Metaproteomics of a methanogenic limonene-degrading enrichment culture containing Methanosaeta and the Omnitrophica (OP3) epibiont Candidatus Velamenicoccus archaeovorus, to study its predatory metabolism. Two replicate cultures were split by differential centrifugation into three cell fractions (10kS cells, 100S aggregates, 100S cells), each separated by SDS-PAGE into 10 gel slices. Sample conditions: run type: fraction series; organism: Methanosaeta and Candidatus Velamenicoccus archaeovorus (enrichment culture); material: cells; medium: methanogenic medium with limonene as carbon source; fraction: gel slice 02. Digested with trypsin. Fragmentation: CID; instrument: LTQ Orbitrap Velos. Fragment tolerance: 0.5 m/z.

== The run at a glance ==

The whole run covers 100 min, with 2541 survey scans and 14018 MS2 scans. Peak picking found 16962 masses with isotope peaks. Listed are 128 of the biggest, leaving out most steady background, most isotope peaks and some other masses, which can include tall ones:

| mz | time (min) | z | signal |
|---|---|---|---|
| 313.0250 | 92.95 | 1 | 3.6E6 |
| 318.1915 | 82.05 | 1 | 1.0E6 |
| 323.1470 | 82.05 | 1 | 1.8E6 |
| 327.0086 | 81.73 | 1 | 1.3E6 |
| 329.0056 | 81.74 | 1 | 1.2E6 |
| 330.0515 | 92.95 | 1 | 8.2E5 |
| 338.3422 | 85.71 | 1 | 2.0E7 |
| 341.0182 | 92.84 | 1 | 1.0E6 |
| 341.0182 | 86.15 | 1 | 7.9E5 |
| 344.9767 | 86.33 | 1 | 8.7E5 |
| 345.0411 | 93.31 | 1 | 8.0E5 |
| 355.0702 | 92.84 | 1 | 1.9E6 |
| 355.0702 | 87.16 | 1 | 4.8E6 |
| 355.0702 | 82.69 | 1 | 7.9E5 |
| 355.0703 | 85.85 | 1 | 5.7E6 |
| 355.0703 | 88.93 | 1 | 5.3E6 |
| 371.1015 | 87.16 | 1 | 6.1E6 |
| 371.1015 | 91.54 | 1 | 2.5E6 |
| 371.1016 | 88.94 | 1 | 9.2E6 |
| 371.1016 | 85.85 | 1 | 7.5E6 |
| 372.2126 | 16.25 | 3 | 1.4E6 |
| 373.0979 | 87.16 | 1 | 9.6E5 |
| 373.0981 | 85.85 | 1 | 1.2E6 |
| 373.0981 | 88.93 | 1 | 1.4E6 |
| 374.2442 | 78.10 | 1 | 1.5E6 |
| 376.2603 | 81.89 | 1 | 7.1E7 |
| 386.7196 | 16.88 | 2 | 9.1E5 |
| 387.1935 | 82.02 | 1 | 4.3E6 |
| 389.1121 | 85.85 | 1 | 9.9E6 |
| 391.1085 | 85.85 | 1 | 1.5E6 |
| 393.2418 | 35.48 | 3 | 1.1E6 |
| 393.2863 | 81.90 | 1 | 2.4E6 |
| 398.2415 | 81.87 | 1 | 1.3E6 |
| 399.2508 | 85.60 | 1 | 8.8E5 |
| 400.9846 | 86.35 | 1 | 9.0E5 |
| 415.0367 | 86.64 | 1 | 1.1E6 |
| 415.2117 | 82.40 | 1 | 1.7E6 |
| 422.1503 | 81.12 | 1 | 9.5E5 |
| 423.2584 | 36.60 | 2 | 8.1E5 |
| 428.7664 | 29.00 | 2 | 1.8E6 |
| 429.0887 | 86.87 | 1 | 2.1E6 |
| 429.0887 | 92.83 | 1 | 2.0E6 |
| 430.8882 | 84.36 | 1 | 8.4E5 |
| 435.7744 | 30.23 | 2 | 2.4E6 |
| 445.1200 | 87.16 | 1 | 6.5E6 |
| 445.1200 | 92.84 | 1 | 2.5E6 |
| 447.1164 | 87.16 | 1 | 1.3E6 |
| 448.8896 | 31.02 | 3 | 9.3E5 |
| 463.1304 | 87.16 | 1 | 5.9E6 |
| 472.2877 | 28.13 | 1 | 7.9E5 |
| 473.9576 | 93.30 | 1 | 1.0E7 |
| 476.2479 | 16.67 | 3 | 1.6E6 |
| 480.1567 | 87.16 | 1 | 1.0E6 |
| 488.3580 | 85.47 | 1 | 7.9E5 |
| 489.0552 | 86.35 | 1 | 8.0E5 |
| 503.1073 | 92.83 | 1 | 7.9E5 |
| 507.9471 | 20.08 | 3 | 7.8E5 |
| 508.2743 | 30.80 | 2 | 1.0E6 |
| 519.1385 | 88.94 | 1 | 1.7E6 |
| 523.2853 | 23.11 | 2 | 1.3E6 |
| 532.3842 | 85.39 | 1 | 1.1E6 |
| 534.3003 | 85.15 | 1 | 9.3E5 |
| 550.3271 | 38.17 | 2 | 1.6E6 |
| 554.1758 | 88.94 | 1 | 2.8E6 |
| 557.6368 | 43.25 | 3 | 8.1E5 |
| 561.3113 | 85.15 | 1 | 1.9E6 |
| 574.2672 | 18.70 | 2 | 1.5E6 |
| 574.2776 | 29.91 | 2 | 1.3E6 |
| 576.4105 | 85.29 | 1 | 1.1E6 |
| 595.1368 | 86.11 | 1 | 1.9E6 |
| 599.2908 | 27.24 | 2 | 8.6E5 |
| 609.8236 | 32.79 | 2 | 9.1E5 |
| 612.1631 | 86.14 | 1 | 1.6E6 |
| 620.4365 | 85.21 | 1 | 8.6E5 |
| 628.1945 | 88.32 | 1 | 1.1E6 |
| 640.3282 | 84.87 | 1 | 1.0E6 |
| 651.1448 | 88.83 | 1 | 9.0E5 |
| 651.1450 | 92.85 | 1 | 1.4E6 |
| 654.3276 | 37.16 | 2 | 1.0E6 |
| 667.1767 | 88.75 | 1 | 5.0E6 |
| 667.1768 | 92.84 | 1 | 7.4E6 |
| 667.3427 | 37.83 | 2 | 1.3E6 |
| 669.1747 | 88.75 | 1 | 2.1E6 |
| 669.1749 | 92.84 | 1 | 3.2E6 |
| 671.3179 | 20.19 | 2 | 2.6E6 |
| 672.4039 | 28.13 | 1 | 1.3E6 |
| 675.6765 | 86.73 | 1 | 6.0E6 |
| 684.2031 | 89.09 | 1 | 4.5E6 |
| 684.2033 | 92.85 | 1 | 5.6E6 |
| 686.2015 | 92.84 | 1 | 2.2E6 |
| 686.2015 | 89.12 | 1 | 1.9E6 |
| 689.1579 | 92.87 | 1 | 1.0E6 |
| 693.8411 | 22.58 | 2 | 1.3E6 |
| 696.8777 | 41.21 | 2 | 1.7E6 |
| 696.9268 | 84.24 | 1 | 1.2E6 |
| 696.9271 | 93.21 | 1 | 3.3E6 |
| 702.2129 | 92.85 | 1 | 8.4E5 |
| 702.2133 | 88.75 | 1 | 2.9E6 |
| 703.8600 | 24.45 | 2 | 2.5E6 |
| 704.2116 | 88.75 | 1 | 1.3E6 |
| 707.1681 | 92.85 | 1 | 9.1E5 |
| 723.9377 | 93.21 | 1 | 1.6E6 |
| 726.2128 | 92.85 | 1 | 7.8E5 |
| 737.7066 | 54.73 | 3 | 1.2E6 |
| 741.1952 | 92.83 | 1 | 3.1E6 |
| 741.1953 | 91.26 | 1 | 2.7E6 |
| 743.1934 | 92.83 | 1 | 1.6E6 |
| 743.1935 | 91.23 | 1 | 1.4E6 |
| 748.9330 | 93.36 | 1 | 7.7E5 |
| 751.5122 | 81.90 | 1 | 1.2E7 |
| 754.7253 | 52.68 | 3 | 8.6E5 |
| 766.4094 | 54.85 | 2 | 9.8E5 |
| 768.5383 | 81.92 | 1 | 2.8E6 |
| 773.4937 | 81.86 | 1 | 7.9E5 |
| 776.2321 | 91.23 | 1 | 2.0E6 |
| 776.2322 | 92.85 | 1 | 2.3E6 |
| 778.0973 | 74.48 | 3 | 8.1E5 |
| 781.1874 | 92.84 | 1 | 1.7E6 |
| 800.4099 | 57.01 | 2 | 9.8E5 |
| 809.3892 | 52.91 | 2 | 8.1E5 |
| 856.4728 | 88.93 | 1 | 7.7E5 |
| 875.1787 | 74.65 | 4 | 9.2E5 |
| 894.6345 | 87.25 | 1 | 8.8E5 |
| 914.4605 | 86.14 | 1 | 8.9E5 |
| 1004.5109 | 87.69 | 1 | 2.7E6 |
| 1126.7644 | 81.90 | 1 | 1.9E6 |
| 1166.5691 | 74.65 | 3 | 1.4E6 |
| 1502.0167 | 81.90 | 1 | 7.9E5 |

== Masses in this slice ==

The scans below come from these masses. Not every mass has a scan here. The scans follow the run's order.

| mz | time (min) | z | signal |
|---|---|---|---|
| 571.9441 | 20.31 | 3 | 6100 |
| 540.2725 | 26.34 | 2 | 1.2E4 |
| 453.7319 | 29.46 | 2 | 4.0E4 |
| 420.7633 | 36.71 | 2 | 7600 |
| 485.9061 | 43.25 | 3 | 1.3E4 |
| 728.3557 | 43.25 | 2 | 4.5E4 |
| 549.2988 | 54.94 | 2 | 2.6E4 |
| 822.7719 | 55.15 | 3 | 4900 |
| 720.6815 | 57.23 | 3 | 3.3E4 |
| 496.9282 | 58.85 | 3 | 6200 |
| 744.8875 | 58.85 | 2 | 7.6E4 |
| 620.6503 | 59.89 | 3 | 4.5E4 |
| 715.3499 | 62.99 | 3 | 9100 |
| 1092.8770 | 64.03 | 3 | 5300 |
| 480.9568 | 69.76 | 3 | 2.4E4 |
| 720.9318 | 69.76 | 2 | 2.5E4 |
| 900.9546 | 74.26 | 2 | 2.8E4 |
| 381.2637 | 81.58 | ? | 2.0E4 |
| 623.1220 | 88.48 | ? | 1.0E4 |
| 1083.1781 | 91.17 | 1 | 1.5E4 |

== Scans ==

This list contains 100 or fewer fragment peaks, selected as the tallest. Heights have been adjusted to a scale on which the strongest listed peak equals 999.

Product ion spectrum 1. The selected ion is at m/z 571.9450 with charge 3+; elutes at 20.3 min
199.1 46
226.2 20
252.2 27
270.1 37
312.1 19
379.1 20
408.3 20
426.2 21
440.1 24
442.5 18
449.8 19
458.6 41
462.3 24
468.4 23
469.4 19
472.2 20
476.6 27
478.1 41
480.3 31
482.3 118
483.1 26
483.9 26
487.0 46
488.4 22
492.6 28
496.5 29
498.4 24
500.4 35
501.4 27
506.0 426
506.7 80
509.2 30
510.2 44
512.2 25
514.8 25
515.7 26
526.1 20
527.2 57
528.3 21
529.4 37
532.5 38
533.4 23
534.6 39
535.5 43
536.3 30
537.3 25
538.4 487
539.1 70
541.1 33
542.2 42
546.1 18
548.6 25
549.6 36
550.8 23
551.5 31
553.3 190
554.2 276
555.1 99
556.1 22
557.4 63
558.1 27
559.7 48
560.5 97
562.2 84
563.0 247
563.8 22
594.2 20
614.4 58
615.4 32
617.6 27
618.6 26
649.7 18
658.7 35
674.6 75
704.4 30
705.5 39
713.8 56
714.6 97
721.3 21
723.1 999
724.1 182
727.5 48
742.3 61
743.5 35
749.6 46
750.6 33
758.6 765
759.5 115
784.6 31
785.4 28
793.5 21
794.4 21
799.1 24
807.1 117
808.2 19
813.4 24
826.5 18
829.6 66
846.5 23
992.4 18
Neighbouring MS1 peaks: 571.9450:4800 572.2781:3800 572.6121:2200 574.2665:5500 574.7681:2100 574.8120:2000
Leading candidate: TPAPINQYSQSEHNK - near certain, 99%
Explained peaks: 527.2: y4 | 614.4: y5 | 742.3: y6 | 829.6: y7 | 992.4: y8 | 560.5: y9++ | 723.1: y12++ | 482.3: y12+++ | 758.6: y13++ | 506.0: y13+++ | 807.1: y14++ | 538.4: y14+++ | 199.1: b2 | 270.1: b3 | 480.3: b5 | 528.3: y4 13C

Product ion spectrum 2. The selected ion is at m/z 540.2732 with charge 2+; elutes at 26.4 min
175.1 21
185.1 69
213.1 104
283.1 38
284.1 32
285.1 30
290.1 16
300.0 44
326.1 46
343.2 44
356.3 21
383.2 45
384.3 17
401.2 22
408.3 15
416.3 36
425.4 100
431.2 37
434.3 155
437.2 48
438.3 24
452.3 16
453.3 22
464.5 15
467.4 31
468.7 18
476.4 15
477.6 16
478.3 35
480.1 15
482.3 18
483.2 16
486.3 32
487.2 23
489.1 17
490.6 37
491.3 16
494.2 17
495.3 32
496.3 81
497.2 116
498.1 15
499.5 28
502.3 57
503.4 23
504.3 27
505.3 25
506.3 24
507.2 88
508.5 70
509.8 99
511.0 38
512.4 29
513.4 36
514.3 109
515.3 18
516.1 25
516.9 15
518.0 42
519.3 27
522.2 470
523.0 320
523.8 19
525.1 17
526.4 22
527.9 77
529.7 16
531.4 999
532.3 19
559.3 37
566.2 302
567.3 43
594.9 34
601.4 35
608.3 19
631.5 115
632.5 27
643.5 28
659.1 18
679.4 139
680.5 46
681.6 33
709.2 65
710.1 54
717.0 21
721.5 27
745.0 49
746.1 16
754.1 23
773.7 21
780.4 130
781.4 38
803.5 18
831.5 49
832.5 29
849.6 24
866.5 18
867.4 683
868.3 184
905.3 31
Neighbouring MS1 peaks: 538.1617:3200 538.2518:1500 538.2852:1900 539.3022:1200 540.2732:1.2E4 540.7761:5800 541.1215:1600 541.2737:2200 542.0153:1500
Leading candidate: VLSTLEM(+15.99)DR - near certain, 99%
Explained peaks: 175.1: y1 | 437.2: y3 | 566.2: y4 | 679.4: y5 | 780.4: y6 | 867.4: y7 | 434.3: y7++ | 213.1: b2 | 401.2: b4 | 514.3: b5 | 643.5: b6 | 425.4: y7-H2O++ | 383.2: b4-H2O | 496.3: b5-H2O | 185.1: a2 | 531.4: precursor-H2O++ | 384.3: b4-H2O 13C | 515.3: b5 13C | 567.3: y4 13C | 680.5: y5 13C | 781.4: y6 13C | 868.3: y7 13C

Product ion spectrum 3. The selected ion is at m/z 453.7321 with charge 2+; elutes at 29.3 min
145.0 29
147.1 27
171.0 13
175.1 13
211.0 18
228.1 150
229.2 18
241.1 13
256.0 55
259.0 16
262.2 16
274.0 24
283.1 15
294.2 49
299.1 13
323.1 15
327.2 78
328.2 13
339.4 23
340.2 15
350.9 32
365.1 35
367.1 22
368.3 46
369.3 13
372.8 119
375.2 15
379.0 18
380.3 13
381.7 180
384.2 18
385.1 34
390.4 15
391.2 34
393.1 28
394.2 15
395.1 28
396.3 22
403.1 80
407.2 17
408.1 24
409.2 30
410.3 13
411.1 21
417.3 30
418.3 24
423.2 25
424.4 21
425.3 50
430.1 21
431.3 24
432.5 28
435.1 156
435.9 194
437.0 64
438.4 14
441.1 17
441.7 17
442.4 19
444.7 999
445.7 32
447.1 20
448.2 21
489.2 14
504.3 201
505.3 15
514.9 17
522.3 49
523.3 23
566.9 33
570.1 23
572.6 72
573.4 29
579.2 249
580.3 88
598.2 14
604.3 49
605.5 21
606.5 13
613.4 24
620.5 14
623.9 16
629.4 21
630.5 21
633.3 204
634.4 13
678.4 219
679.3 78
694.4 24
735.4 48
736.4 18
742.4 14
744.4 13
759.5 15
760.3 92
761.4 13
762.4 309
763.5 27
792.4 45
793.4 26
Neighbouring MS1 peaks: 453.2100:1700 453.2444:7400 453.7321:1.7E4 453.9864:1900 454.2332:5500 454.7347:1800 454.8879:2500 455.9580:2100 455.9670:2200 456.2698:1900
Leading candidate: GSEEPLFK - near certain, 99%
Explained peaks: 147.1: y1 | 294.2: y2 | 504.3: y4 | 633.3: y5 | 762.4: y6 | 381.7: y6++ | 145.0: b2 | 274.0: b3 | 403.1: b4 | 613.4: b6 | 760.3: b7 | 372.8: y6-H2O++ | 256.0: b3-H2O | 385.1: b4-H2O | 444.7: precursor-H2O++ | 505.3: y4 13C | 634.4: y5 13C | 761.4: b7 13C | 763.5: y6 13C

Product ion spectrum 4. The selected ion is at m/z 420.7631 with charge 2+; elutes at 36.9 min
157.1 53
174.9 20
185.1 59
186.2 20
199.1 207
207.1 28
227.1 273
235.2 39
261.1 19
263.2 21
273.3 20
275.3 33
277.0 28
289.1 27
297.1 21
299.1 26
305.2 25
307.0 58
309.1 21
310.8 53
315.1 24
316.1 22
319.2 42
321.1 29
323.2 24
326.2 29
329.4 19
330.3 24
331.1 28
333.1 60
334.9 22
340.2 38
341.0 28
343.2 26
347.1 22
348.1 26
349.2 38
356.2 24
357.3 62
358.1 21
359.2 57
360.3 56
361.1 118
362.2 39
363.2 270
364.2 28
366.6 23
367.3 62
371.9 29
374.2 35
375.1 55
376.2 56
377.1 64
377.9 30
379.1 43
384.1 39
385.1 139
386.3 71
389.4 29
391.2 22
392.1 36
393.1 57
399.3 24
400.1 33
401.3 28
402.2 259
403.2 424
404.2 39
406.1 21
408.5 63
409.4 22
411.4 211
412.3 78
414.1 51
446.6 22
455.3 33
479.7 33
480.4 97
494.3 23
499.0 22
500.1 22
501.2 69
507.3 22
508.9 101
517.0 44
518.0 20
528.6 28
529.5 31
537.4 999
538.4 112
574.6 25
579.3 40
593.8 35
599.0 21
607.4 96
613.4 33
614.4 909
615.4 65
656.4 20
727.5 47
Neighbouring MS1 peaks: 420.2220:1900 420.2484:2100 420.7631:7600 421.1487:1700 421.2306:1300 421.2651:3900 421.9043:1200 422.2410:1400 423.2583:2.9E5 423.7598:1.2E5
Leading candidate: LLLDPAAK - toss-up, 50% / something unlisted - toss-up, 50%
Explained peaks: 289.1: y3 | 614.4: y6 | 727.5: y7 | 227.1: b2 | 340.2: b3 | 455.3: b4 | 199.1: a2 | 615.4: y6 13C

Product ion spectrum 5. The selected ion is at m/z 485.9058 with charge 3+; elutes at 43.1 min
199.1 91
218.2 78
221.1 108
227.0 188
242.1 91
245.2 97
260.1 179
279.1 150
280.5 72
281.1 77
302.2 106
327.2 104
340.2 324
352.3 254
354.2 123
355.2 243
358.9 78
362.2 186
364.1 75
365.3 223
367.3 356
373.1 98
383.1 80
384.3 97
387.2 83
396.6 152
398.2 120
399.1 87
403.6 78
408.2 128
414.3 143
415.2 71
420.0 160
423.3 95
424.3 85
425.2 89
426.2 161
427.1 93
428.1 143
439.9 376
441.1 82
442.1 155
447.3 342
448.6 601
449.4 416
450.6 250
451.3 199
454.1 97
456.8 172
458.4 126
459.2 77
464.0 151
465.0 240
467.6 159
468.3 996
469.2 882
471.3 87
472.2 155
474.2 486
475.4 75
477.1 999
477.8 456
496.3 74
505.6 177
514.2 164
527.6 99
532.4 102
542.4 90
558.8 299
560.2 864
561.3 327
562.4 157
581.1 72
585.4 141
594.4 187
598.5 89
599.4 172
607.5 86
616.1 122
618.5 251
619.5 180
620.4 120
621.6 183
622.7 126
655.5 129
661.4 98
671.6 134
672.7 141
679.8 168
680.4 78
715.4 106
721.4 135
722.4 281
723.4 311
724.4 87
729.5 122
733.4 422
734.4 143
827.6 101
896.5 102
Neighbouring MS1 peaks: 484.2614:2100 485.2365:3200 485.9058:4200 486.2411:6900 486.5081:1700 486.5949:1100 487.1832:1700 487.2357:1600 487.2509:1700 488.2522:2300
Leading candidate: GM(+15.99)EIIYDESALAK - near certain, 99%
Explained peaks: 218.2: y2 | 618.5: y6 | 733.4: y7 | 367.3: y7++ | 896.5: y8 | 448.6: y8++ | 505.6: y9++ | 447.3: b4 | 560.2: b5 | 723.4: b6 | 420.0: b7++ | 655.5: b12++ | 471.3: y5-H2O | 496.3: y9-H2O++ | 561.3: b5 13C | 724.4: b6 13C | 734.4: y7 13C

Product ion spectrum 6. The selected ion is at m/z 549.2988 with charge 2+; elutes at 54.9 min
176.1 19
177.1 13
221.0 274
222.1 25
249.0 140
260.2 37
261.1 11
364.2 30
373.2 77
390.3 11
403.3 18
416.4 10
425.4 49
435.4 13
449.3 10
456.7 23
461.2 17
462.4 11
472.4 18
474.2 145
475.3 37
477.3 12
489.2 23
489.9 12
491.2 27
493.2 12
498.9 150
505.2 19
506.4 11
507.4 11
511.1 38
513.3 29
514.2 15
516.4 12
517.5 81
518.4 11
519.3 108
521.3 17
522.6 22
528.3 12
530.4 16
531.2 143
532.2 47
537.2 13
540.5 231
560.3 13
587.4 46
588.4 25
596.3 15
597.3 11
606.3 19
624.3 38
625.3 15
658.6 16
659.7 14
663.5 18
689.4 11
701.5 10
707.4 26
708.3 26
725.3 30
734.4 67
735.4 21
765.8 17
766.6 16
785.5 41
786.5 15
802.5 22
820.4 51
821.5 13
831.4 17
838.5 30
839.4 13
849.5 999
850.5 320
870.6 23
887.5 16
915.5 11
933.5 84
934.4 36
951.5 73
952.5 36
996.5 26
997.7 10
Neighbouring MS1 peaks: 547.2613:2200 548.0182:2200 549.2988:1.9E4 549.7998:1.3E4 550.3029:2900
Leading candidate: TFDM(+15.99)LTLLK - near certain, 99%
Explained peaks: 260.2: y2 | 373.2: y3 | 474.2: y4 | 587.4: y5 | 734.4: y6 | 849.5: y7 | 996.5: y8 | 498.9: y8++ | 249.0: b2 | 364.2: b3 | 511.1: b4 | 624.3: b5 | 725.3: b6 | 838.5: b7 | 951.5: b8 | 707.4: b6-H2O | 708.3: b6-NH3 | 820.4: b7-H2O | 933.5: b8-H2O | 221.0: a2 | 540.5: precursor-H2O++ | 475.3: y4 13C | 625.3: b5 13C | 735.4: y6 13C | 821.5: b7-H2O 13C | 839.4: b7 13C | 850.5: y7 13C | 934.4: b8-H2O 13C | 952.5: b8 13C | 997.7: y8 13C

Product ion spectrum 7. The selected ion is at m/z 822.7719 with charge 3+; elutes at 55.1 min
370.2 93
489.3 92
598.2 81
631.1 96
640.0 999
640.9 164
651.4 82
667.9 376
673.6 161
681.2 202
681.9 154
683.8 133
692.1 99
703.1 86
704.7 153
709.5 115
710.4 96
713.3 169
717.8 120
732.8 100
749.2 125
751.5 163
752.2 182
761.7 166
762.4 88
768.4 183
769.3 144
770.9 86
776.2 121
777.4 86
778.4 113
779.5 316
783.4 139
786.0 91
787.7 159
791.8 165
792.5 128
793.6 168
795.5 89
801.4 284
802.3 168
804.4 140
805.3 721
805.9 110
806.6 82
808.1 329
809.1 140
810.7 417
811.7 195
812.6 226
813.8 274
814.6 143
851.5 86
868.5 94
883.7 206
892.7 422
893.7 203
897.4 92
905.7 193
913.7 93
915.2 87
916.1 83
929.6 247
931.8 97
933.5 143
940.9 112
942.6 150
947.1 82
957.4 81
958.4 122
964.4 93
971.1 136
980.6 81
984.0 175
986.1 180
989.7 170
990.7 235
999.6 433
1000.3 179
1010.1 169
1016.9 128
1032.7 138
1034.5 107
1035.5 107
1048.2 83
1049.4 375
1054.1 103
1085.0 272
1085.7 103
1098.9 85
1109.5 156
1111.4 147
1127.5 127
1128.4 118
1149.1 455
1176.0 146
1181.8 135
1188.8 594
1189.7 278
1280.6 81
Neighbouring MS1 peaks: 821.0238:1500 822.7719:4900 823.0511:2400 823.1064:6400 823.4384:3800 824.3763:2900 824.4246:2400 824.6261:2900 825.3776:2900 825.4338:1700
Leading candidate: VAGAAVDVFTKEPPTGNPLLGQER - very likely, 90%
Explained peaks: 489.3: y4 | 812.6: y7 | 1181.8: y11 | 640.0: y12++ | 704.7: y13++ | 768.4: y14++ | 892.7: y16++ | 999.6: y18++ | 1049.4: y19++ | 1149.1: y22++ | 370.2: b5 | 1188.8: b12 | 692.1: b14++ | 989.7: b20++ | 1189.7: b12 13C

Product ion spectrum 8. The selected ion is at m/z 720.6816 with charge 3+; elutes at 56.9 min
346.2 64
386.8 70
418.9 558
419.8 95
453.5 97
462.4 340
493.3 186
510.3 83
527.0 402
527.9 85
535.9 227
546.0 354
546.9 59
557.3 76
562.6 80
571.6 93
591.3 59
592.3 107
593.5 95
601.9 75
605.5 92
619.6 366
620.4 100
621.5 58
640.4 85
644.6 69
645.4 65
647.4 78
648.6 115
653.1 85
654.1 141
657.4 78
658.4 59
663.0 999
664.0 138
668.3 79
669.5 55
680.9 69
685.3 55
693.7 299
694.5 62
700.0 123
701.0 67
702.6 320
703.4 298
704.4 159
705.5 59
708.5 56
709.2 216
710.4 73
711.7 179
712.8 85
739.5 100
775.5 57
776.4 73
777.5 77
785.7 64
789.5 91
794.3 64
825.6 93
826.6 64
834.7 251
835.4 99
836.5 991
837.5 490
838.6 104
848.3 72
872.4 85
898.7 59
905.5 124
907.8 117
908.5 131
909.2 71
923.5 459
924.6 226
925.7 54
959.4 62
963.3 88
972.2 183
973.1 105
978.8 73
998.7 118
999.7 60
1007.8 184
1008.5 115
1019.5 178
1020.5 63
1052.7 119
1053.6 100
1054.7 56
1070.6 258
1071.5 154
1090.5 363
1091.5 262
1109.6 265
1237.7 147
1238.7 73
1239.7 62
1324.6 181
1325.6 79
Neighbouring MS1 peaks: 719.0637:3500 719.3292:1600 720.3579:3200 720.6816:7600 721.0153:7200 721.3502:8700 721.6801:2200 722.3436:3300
Leading candidate: GEEIKGEEFAFSPM(+15.99)VFQAK - near certain, 99%
Explained peaks: 346.2: y3 | 493.3: y4 | 592.3: y5 | 739.5: y6 | 836.5: y7 | 418.9: y7++ | 923.5: y8 | 462.4: y8++ | 1070.6: y9 | 535.9: y9++ | 571.6: y10++ | 709.2: y12++ | 557.3: b5 | 872.4: b8 | 1019.5: b9 | 510.3: b9++ | 1090.5: b10 | 546.0: b10++ | 1237.7: b11 | 619.6: b11++ | 1324.6: b12 | 663.0: b12++ | 711.7: b13++ | 834.7: b15++ | 907.8: b16++ | 972.2: b17++ | 1007.8: b18++ | 905.5: y8-H2O | 527.0: y9-H2O++ | 654.1: b12-H2O++ | 702.6: b13-H2O++ | 825.6: b15-H2O++ | 998.7: b18-H2O++ | 837.5: y7 13C | 924.6: y8 13C | 1020.5: b9 13C | 1071.5: y9 13C | 1091.5: b10 13C | 1238.7: b11 13C | 1325.6: b12 13C

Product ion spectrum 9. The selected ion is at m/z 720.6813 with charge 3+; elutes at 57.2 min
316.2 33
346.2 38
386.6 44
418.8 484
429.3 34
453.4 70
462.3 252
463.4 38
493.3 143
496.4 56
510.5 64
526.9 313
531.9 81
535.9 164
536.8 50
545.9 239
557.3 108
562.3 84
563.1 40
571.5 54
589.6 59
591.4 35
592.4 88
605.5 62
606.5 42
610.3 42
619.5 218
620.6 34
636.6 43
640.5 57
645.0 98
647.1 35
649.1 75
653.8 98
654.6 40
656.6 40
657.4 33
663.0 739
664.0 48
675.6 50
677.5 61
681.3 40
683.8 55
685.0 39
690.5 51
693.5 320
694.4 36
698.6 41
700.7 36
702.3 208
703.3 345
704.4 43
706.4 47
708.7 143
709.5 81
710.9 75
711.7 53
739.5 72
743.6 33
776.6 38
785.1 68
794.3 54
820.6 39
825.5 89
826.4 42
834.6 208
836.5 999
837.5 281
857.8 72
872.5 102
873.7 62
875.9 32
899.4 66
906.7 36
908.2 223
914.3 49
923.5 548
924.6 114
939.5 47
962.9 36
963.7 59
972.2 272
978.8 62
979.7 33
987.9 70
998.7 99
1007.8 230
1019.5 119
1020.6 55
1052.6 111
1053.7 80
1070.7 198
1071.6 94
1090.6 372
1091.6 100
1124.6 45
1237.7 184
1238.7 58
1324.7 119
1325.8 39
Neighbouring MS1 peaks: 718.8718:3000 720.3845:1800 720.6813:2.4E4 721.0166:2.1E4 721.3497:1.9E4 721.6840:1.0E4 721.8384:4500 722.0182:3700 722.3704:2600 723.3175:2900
The same precursor as scan 8 and at about the same time. Shared peaks include scan 8's y6, y7, y7++, y8, y8++, y9, y9++ and y10++.
Leading candidate: GEEIKGEEFAFSPM(+15.99)VFQAK - near certain, 99%
Explained peaks: 346.2: y3 | 493.3: y4 | 592.4: y5 | 739.5: y6 | 836.5: y7 | 418.8: y7++ | 923.5: y8 | 462.3: y8++ | 1070.7: y9 | 535.9: y9++ | 571.5: y10++ | 645.0: y11++ | 316.2: b3 | 429.3: b4 | 557.3: b5 | 872.5: b8 | 1019.5: b9 | 1090.6: b10 | 545.9: b10++ | 1237.7: b11 | 619.5: b11++ | 1324.7: b12 | 663.0: b12++ | 785.1: b14++ | 834.6: b15++ | 908.2: b16++ | 972.2: b17++ | 1007.8: b18++ | 526.9: y9-H2O++ | 562.3: y10-H2O++ | 653.8: b12-H2O++ | 825.5: b15-H2O++ | 998.7: b18-H2O++ | 837.5: y7 13C | 924.6: y8 13C | 1020.6: b9 13C | 1071.6: y9 13C | 1091.6: b10 13C | 1238.7: b11 13C | 1325.8: b12 13C

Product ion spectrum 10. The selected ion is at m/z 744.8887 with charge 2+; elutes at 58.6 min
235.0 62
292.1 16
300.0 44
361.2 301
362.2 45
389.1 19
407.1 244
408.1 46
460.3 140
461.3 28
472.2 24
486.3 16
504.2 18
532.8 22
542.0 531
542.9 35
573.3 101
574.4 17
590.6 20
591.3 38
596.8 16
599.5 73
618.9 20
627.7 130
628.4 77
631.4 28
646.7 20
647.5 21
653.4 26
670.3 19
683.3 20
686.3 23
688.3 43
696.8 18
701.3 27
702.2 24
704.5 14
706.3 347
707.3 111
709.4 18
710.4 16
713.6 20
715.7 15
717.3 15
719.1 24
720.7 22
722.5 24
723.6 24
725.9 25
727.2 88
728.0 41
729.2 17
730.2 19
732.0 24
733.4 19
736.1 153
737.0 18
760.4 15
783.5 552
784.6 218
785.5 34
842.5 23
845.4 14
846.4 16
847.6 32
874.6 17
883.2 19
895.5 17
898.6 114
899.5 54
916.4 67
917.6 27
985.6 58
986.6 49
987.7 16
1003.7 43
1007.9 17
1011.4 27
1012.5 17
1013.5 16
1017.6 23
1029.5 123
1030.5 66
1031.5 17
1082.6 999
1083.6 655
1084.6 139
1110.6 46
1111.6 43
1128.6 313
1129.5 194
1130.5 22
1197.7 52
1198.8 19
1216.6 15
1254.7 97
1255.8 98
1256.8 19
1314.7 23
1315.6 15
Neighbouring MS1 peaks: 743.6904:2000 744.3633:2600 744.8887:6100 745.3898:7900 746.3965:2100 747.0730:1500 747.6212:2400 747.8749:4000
Leading candidate: SFGDPSDPLLVSVR - near certain, 99%
Explained peaks: 361.2: y3 | 460.3: y4 | 783.5: y7 | 898.6: y8 | 985.6: y9 | 1082.6: y10 | 542.0: y10++ | 1197.7: y11 | 599.5: y11++ | 1254.7: y12 | 627.7: y12++ | 701.3: y13++ | 235.0: b2 | 407.1: b4 | 591.3: b6 | 706.3: b7 | 916.4: b9 | 1029.5: b10 | 1128.6: b11 | 1314.7: b13 | 688.3: b7-H2O | 1011.4: b10-H2O | 1110.6: b11-H2O | 573.3: b6-H2O or y5 | 736.1: precursor-H2O++ | 362.2: y3 13C | 408.1: b4 13C | 461.3: y4 13C | 707.3: b7 13C | 784.6: y7 13C | 899.5: y8 13C | 1012.5: b10-H2O 13C | 1030.5: b10 13C | 1083.6: y10 13C | 1129.5: b11 13C | 1198.8: y11 13C | 1315.6: b13 13C

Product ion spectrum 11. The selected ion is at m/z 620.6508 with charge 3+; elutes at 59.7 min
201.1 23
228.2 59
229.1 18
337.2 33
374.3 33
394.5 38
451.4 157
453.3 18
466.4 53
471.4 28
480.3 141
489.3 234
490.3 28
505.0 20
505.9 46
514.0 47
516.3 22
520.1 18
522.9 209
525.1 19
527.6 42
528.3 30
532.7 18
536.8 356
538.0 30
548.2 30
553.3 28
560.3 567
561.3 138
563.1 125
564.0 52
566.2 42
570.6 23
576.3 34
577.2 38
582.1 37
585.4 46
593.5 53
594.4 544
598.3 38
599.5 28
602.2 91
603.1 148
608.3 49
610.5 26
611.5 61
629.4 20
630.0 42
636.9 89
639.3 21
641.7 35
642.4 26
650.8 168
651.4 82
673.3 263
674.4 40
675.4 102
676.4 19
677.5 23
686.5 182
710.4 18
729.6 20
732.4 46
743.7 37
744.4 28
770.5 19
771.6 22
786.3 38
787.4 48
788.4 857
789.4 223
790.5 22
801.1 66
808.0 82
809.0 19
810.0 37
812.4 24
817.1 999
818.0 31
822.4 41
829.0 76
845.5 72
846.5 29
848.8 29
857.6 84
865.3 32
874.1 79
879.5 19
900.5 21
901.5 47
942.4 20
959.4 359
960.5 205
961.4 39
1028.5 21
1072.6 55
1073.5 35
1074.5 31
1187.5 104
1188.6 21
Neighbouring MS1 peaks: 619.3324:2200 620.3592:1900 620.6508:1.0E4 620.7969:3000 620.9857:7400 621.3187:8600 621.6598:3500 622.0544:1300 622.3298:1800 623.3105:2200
Leading candidate: INPKEDDFIDIADNLK - near certain, 99%
Explained peaks: 374.3: y3 | 489.3: y4 | 560.3: y5 | 673.3: y6 | 788.4: y7 | 901.5: y8 | 451.4: y8++ | 817.1: y14++ | 874.1: y15++ | 228.2: b2 | 453.3: b4 | 812.4: b7 | 959.4: b8 | 480.3: b8++ | 1072.6: b9 | 536.8: b9++ | 1187.5: b10 | 594.4: b10++ | 650.8: b11++ | 686.5: b12++ | 857.6: b15++ | 808.0: y14-H2O++ | 490.3: y4 13C | 561.3: y5 13C | 674.4: y6 13C | 789.4: y7 13C | 960.5: b8 13C | 1073.5: b9 13C | 1188.6: b10 13C

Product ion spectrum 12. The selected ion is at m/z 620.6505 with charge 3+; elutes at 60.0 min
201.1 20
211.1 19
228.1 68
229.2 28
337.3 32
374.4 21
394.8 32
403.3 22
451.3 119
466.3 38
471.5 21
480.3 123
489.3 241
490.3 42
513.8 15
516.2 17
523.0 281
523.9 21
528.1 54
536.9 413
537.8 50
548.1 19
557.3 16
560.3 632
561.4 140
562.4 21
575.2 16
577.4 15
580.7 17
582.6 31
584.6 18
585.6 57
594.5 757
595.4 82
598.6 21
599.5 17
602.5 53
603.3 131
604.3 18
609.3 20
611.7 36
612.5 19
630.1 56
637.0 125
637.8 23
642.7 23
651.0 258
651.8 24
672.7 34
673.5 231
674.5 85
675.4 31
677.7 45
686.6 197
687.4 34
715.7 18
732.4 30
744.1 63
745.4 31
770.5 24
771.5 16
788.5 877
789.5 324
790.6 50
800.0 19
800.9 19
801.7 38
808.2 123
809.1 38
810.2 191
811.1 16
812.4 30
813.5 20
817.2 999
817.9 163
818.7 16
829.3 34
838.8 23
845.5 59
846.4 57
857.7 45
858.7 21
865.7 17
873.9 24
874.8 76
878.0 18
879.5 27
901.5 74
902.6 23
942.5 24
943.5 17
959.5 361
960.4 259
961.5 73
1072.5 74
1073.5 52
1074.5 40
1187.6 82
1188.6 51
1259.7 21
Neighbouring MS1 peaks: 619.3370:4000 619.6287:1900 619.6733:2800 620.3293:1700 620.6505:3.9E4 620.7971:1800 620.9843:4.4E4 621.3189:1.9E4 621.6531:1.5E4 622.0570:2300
Same precursor as scan 11 and at about the same time. The peaks in common include scan 11's y4, y5, y6, y7, y8, y8++, y14++ and y15++.
Leading candidate: INPKEDDFIDIADNLK - near certain, 99%
Explained peaks: 374.4: y3 | 489.3: y4 | 560.3: y5 | 673.5: y6 | 788.5: y7 | 901.5: y8 | 451.3: y8++ | 817.2: y14++ | 873.9: y15++ | 228.1: b2 | 812.4: b7 | 959.5: b8 | 480.3: b8++ | 1072.5: b9 | 536.9: b9++ | 1187.6: b10 | 594.5: b10++ | 651.0: b11++ | 686.6: b12++ | 770.5: y7-H2O | 808.2: y14-H2O++ | 490.3: y4 13C | 561.4: y5 13C | 674.5: y6 13C | 789.5: y7 13C | 902.6: y8 13C | 960.4: b8 13C | 1073.5: b9 13C | 1188.6: b10 13C

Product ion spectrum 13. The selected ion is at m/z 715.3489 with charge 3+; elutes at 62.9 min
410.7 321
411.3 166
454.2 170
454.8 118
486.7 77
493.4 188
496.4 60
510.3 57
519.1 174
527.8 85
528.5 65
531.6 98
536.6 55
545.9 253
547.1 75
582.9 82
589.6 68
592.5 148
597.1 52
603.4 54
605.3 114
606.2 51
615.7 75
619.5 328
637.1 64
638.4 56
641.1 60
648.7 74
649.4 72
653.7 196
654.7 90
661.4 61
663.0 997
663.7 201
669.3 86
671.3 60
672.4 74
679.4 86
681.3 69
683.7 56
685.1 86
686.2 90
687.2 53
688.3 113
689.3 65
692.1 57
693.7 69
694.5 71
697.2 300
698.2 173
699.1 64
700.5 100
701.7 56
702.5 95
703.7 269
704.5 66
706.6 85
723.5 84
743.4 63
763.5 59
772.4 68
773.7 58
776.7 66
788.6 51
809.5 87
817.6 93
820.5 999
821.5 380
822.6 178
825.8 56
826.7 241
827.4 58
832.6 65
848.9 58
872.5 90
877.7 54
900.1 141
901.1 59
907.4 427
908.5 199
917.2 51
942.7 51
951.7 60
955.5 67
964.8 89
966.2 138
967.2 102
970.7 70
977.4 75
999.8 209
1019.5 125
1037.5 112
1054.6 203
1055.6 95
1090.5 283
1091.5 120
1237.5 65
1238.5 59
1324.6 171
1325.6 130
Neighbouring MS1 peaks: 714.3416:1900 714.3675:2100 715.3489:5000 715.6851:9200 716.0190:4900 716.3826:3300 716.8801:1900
Against scan 9, this peptide measures about 16.00 Da lighter. Shared peaks include scan 9's b10, b10++, b11, b11++, b12, b12++, y4 and y5. Shifted by that mass, divided by the ion's charge: that scan's b15++ to 826.7, b16++ to 900.1, b18++ to 999.8, y6 to 723.5, y7 to 820.5.
Leading candidate: GEEIKGEEFAFSPMVFQAK - near certain, 99%
Explained peaks: 493.4: y4 | 592.5: y5 | 723.5: y6 | 820.5: y7 | 410.7: y7++ | 907.4: y8 | 1054.6: y9 | 527.8: y9++ | 743.4: b7 | 872.5: b8 | 1019.5: b9 | 510.3: b9++ | 1090.5: b10 | 545.9: b10++ | 1237.5: b11 | 619.5: b11++ | 1324.6: b12 | 663.0: b12++ | 826.7: b15++ | 900.1: b16++ | 999.8: b18++ | 702.5: b13-H2O++ | 817.6: b15-H2O++ | 653.7: y17+++ or b12-H2O++ | 821.5: y7 13C | 908.5: y8 13C | 1055.6: y9 13C | 1091.5: b10 13C | 1238.5: b11 13C | 1325.6: b12 13C

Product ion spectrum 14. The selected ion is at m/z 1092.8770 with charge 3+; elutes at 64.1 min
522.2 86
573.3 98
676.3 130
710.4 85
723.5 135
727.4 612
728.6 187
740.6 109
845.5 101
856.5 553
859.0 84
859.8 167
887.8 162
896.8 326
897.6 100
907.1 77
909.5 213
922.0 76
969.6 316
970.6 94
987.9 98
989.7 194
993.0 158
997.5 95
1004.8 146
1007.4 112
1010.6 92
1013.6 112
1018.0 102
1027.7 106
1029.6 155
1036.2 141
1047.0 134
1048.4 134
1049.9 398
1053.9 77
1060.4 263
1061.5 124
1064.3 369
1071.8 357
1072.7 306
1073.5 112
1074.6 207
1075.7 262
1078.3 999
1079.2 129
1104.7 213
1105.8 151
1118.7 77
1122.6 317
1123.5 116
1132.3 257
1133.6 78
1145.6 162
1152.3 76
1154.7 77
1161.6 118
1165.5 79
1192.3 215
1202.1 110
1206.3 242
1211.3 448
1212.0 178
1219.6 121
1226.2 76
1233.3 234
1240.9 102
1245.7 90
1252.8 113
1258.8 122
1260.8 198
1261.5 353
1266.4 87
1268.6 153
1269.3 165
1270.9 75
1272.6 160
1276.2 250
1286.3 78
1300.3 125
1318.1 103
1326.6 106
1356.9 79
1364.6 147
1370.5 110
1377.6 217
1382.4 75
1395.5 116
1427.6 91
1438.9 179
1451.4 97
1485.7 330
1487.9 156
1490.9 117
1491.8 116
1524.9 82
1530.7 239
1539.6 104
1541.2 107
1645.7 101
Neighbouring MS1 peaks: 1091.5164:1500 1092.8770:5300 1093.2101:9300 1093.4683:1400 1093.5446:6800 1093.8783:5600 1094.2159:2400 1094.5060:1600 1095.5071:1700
Leading candidate: IVLVNSNPATIM(+15.99)TDPGM(+15.99)ADATYIEPLNVER - very likely, 90%
Explained peaks: 727.4: y6 | 856.5: y7 | 969.6: y8 | 1490.9: y13 | 896.8: y16++ | 1004.8: y18++ | 1078.3: y19++ | 1269.3: y23++ | 1122.6: b11 | 1485.7: b14 | 1154.7: b22++ | 1211.3: b23++ | 1013.6: b20-H2O++ | 1064.3: b21-H2O++ | 710.4: y6-NH3 or y12++ | 970.6: y8 13C | 1123.5: b11 13C | 1491.8: y13 13C

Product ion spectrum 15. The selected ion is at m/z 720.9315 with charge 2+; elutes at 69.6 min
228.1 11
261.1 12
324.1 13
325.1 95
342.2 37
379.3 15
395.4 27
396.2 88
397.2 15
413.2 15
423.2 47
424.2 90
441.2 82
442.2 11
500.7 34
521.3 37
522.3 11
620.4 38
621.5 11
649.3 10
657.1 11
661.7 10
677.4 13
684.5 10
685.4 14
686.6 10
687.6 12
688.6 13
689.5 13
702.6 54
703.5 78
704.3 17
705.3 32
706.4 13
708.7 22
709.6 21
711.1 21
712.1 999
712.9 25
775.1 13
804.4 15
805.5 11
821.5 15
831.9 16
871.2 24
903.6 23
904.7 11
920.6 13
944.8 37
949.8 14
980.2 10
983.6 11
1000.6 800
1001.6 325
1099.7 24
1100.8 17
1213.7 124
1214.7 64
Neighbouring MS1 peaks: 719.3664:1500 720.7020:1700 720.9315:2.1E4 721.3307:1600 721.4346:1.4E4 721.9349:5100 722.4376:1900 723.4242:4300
Leading candidate: QVNVPAIVVFLNK - near certain, 99%
Explained peaks: 620.4: y5 | 1000.6: y9 | 500.7: y9++ | 1099.7: y10 | 1213.7: y11 | 342.2: b3 | 441.2: b4 | 821.5: b8 | 325.1: b3-NH3 | 423.2: b4-H2O | 424.2: b4-NH3 | 705.3: b7-NH3 | 712.1: precursor-H2O++ | 442.2: b4 13C | 621.5: y5 13C | 706.4: b7-NH3 13C | 1001.6: y9 13C | 1100.8: y10 13C | 1214.7: y11 13C

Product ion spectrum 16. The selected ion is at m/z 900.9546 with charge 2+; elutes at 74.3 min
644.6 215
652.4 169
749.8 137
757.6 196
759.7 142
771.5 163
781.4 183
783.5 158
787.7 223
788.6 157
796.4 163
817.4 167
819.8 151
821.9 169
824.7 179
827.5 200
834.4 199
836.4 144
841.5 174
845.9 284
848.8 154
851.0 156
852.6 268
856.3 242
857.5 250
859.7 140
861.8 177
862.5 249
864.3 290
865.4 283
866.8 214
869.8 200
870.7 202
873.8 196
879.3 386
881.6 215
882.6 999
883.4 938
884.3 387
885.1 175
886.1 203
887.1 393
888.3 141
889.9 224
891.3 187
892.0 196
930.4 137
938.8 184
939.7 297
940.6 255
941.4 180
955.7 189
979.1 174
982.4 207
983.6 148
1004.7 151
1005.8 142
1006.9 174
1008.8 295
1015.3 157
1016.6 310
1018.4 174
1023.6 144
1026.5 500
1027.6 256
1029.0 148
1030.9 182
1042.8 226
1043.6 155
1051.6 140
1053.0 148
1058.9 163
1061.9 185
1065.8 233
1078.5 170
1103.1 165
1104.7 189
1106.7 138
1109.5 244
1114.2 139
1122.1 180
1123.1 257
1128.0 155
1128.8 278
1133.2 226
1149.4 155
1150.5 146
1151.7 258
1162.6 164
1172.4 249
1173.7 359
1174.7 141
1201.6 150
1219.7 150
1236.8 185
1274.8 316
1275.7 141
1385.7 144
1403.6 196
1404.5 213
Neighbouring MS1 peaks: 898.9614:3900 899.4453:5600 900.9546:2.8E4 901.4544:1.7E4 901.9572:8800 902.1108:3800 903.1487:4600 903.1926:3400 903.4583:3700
Leading candidate: GGGLIETFSSAESIFGTK - very likely, 90%
Explained peaks: 652.4: y6 | 852.6: y8 | 939.7: y9 | 1026.5: y10 | 1173.7: y11 | 1274.8: y12 | 862.5: b9 | 1236.8: b13 | 892.0: precursor-H2O++ | 1027.6: y10 13C | 1174.7: y11 13C | 1275.7: y12 13C

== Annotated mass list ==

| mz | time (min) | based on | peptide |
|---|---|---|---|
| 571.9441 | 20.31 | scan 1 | TPAPINQYSQSEHNK |
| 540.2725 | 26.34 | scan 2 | VLSTLEM(+15.99)DR |
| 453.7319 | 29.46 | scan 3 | GSEEPLFK |
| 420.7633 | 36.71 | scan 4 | LLLDPAAK (uncertain) |
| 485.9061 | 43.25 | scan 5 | GM(+15.99)EIIYDESALAK |
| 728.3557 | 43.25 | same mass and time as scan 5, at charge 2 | GM(+15.99)EIIYDESALAK |
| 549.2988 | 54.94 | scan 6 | TFDM(+15.99)LTLLK |
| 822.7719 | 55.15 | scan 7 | VAGAAVDVFTKEPPTGNPLLGQER |
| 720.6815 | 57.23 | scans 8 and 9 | GEEIKGEEFAFSPM(+15.99)VFQAK |
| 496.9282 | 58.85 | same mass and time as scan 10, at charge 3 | SFGDPSDPLLVSVR |
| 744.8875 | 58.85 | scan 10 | SFGDPSDPLLVSVR |
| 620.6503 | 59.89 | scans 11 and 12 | INPKEDDFIDIADNLK |
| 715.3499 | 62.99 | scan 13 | GEEIKGEEFAFSPMVFQAK |
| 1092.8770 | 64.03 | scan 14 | IVLVNSNPATIM(+15.99)TDPGM(+15.99)ADATYIEPLNVER |
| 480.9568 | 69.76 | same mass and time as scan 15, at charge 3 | QVNVPAIVVFLNK |
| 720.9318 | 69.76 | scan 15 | QVNVPAIVVFLNK |
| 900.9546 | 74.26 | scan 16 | GGGLIETFSSAESIFGTK |
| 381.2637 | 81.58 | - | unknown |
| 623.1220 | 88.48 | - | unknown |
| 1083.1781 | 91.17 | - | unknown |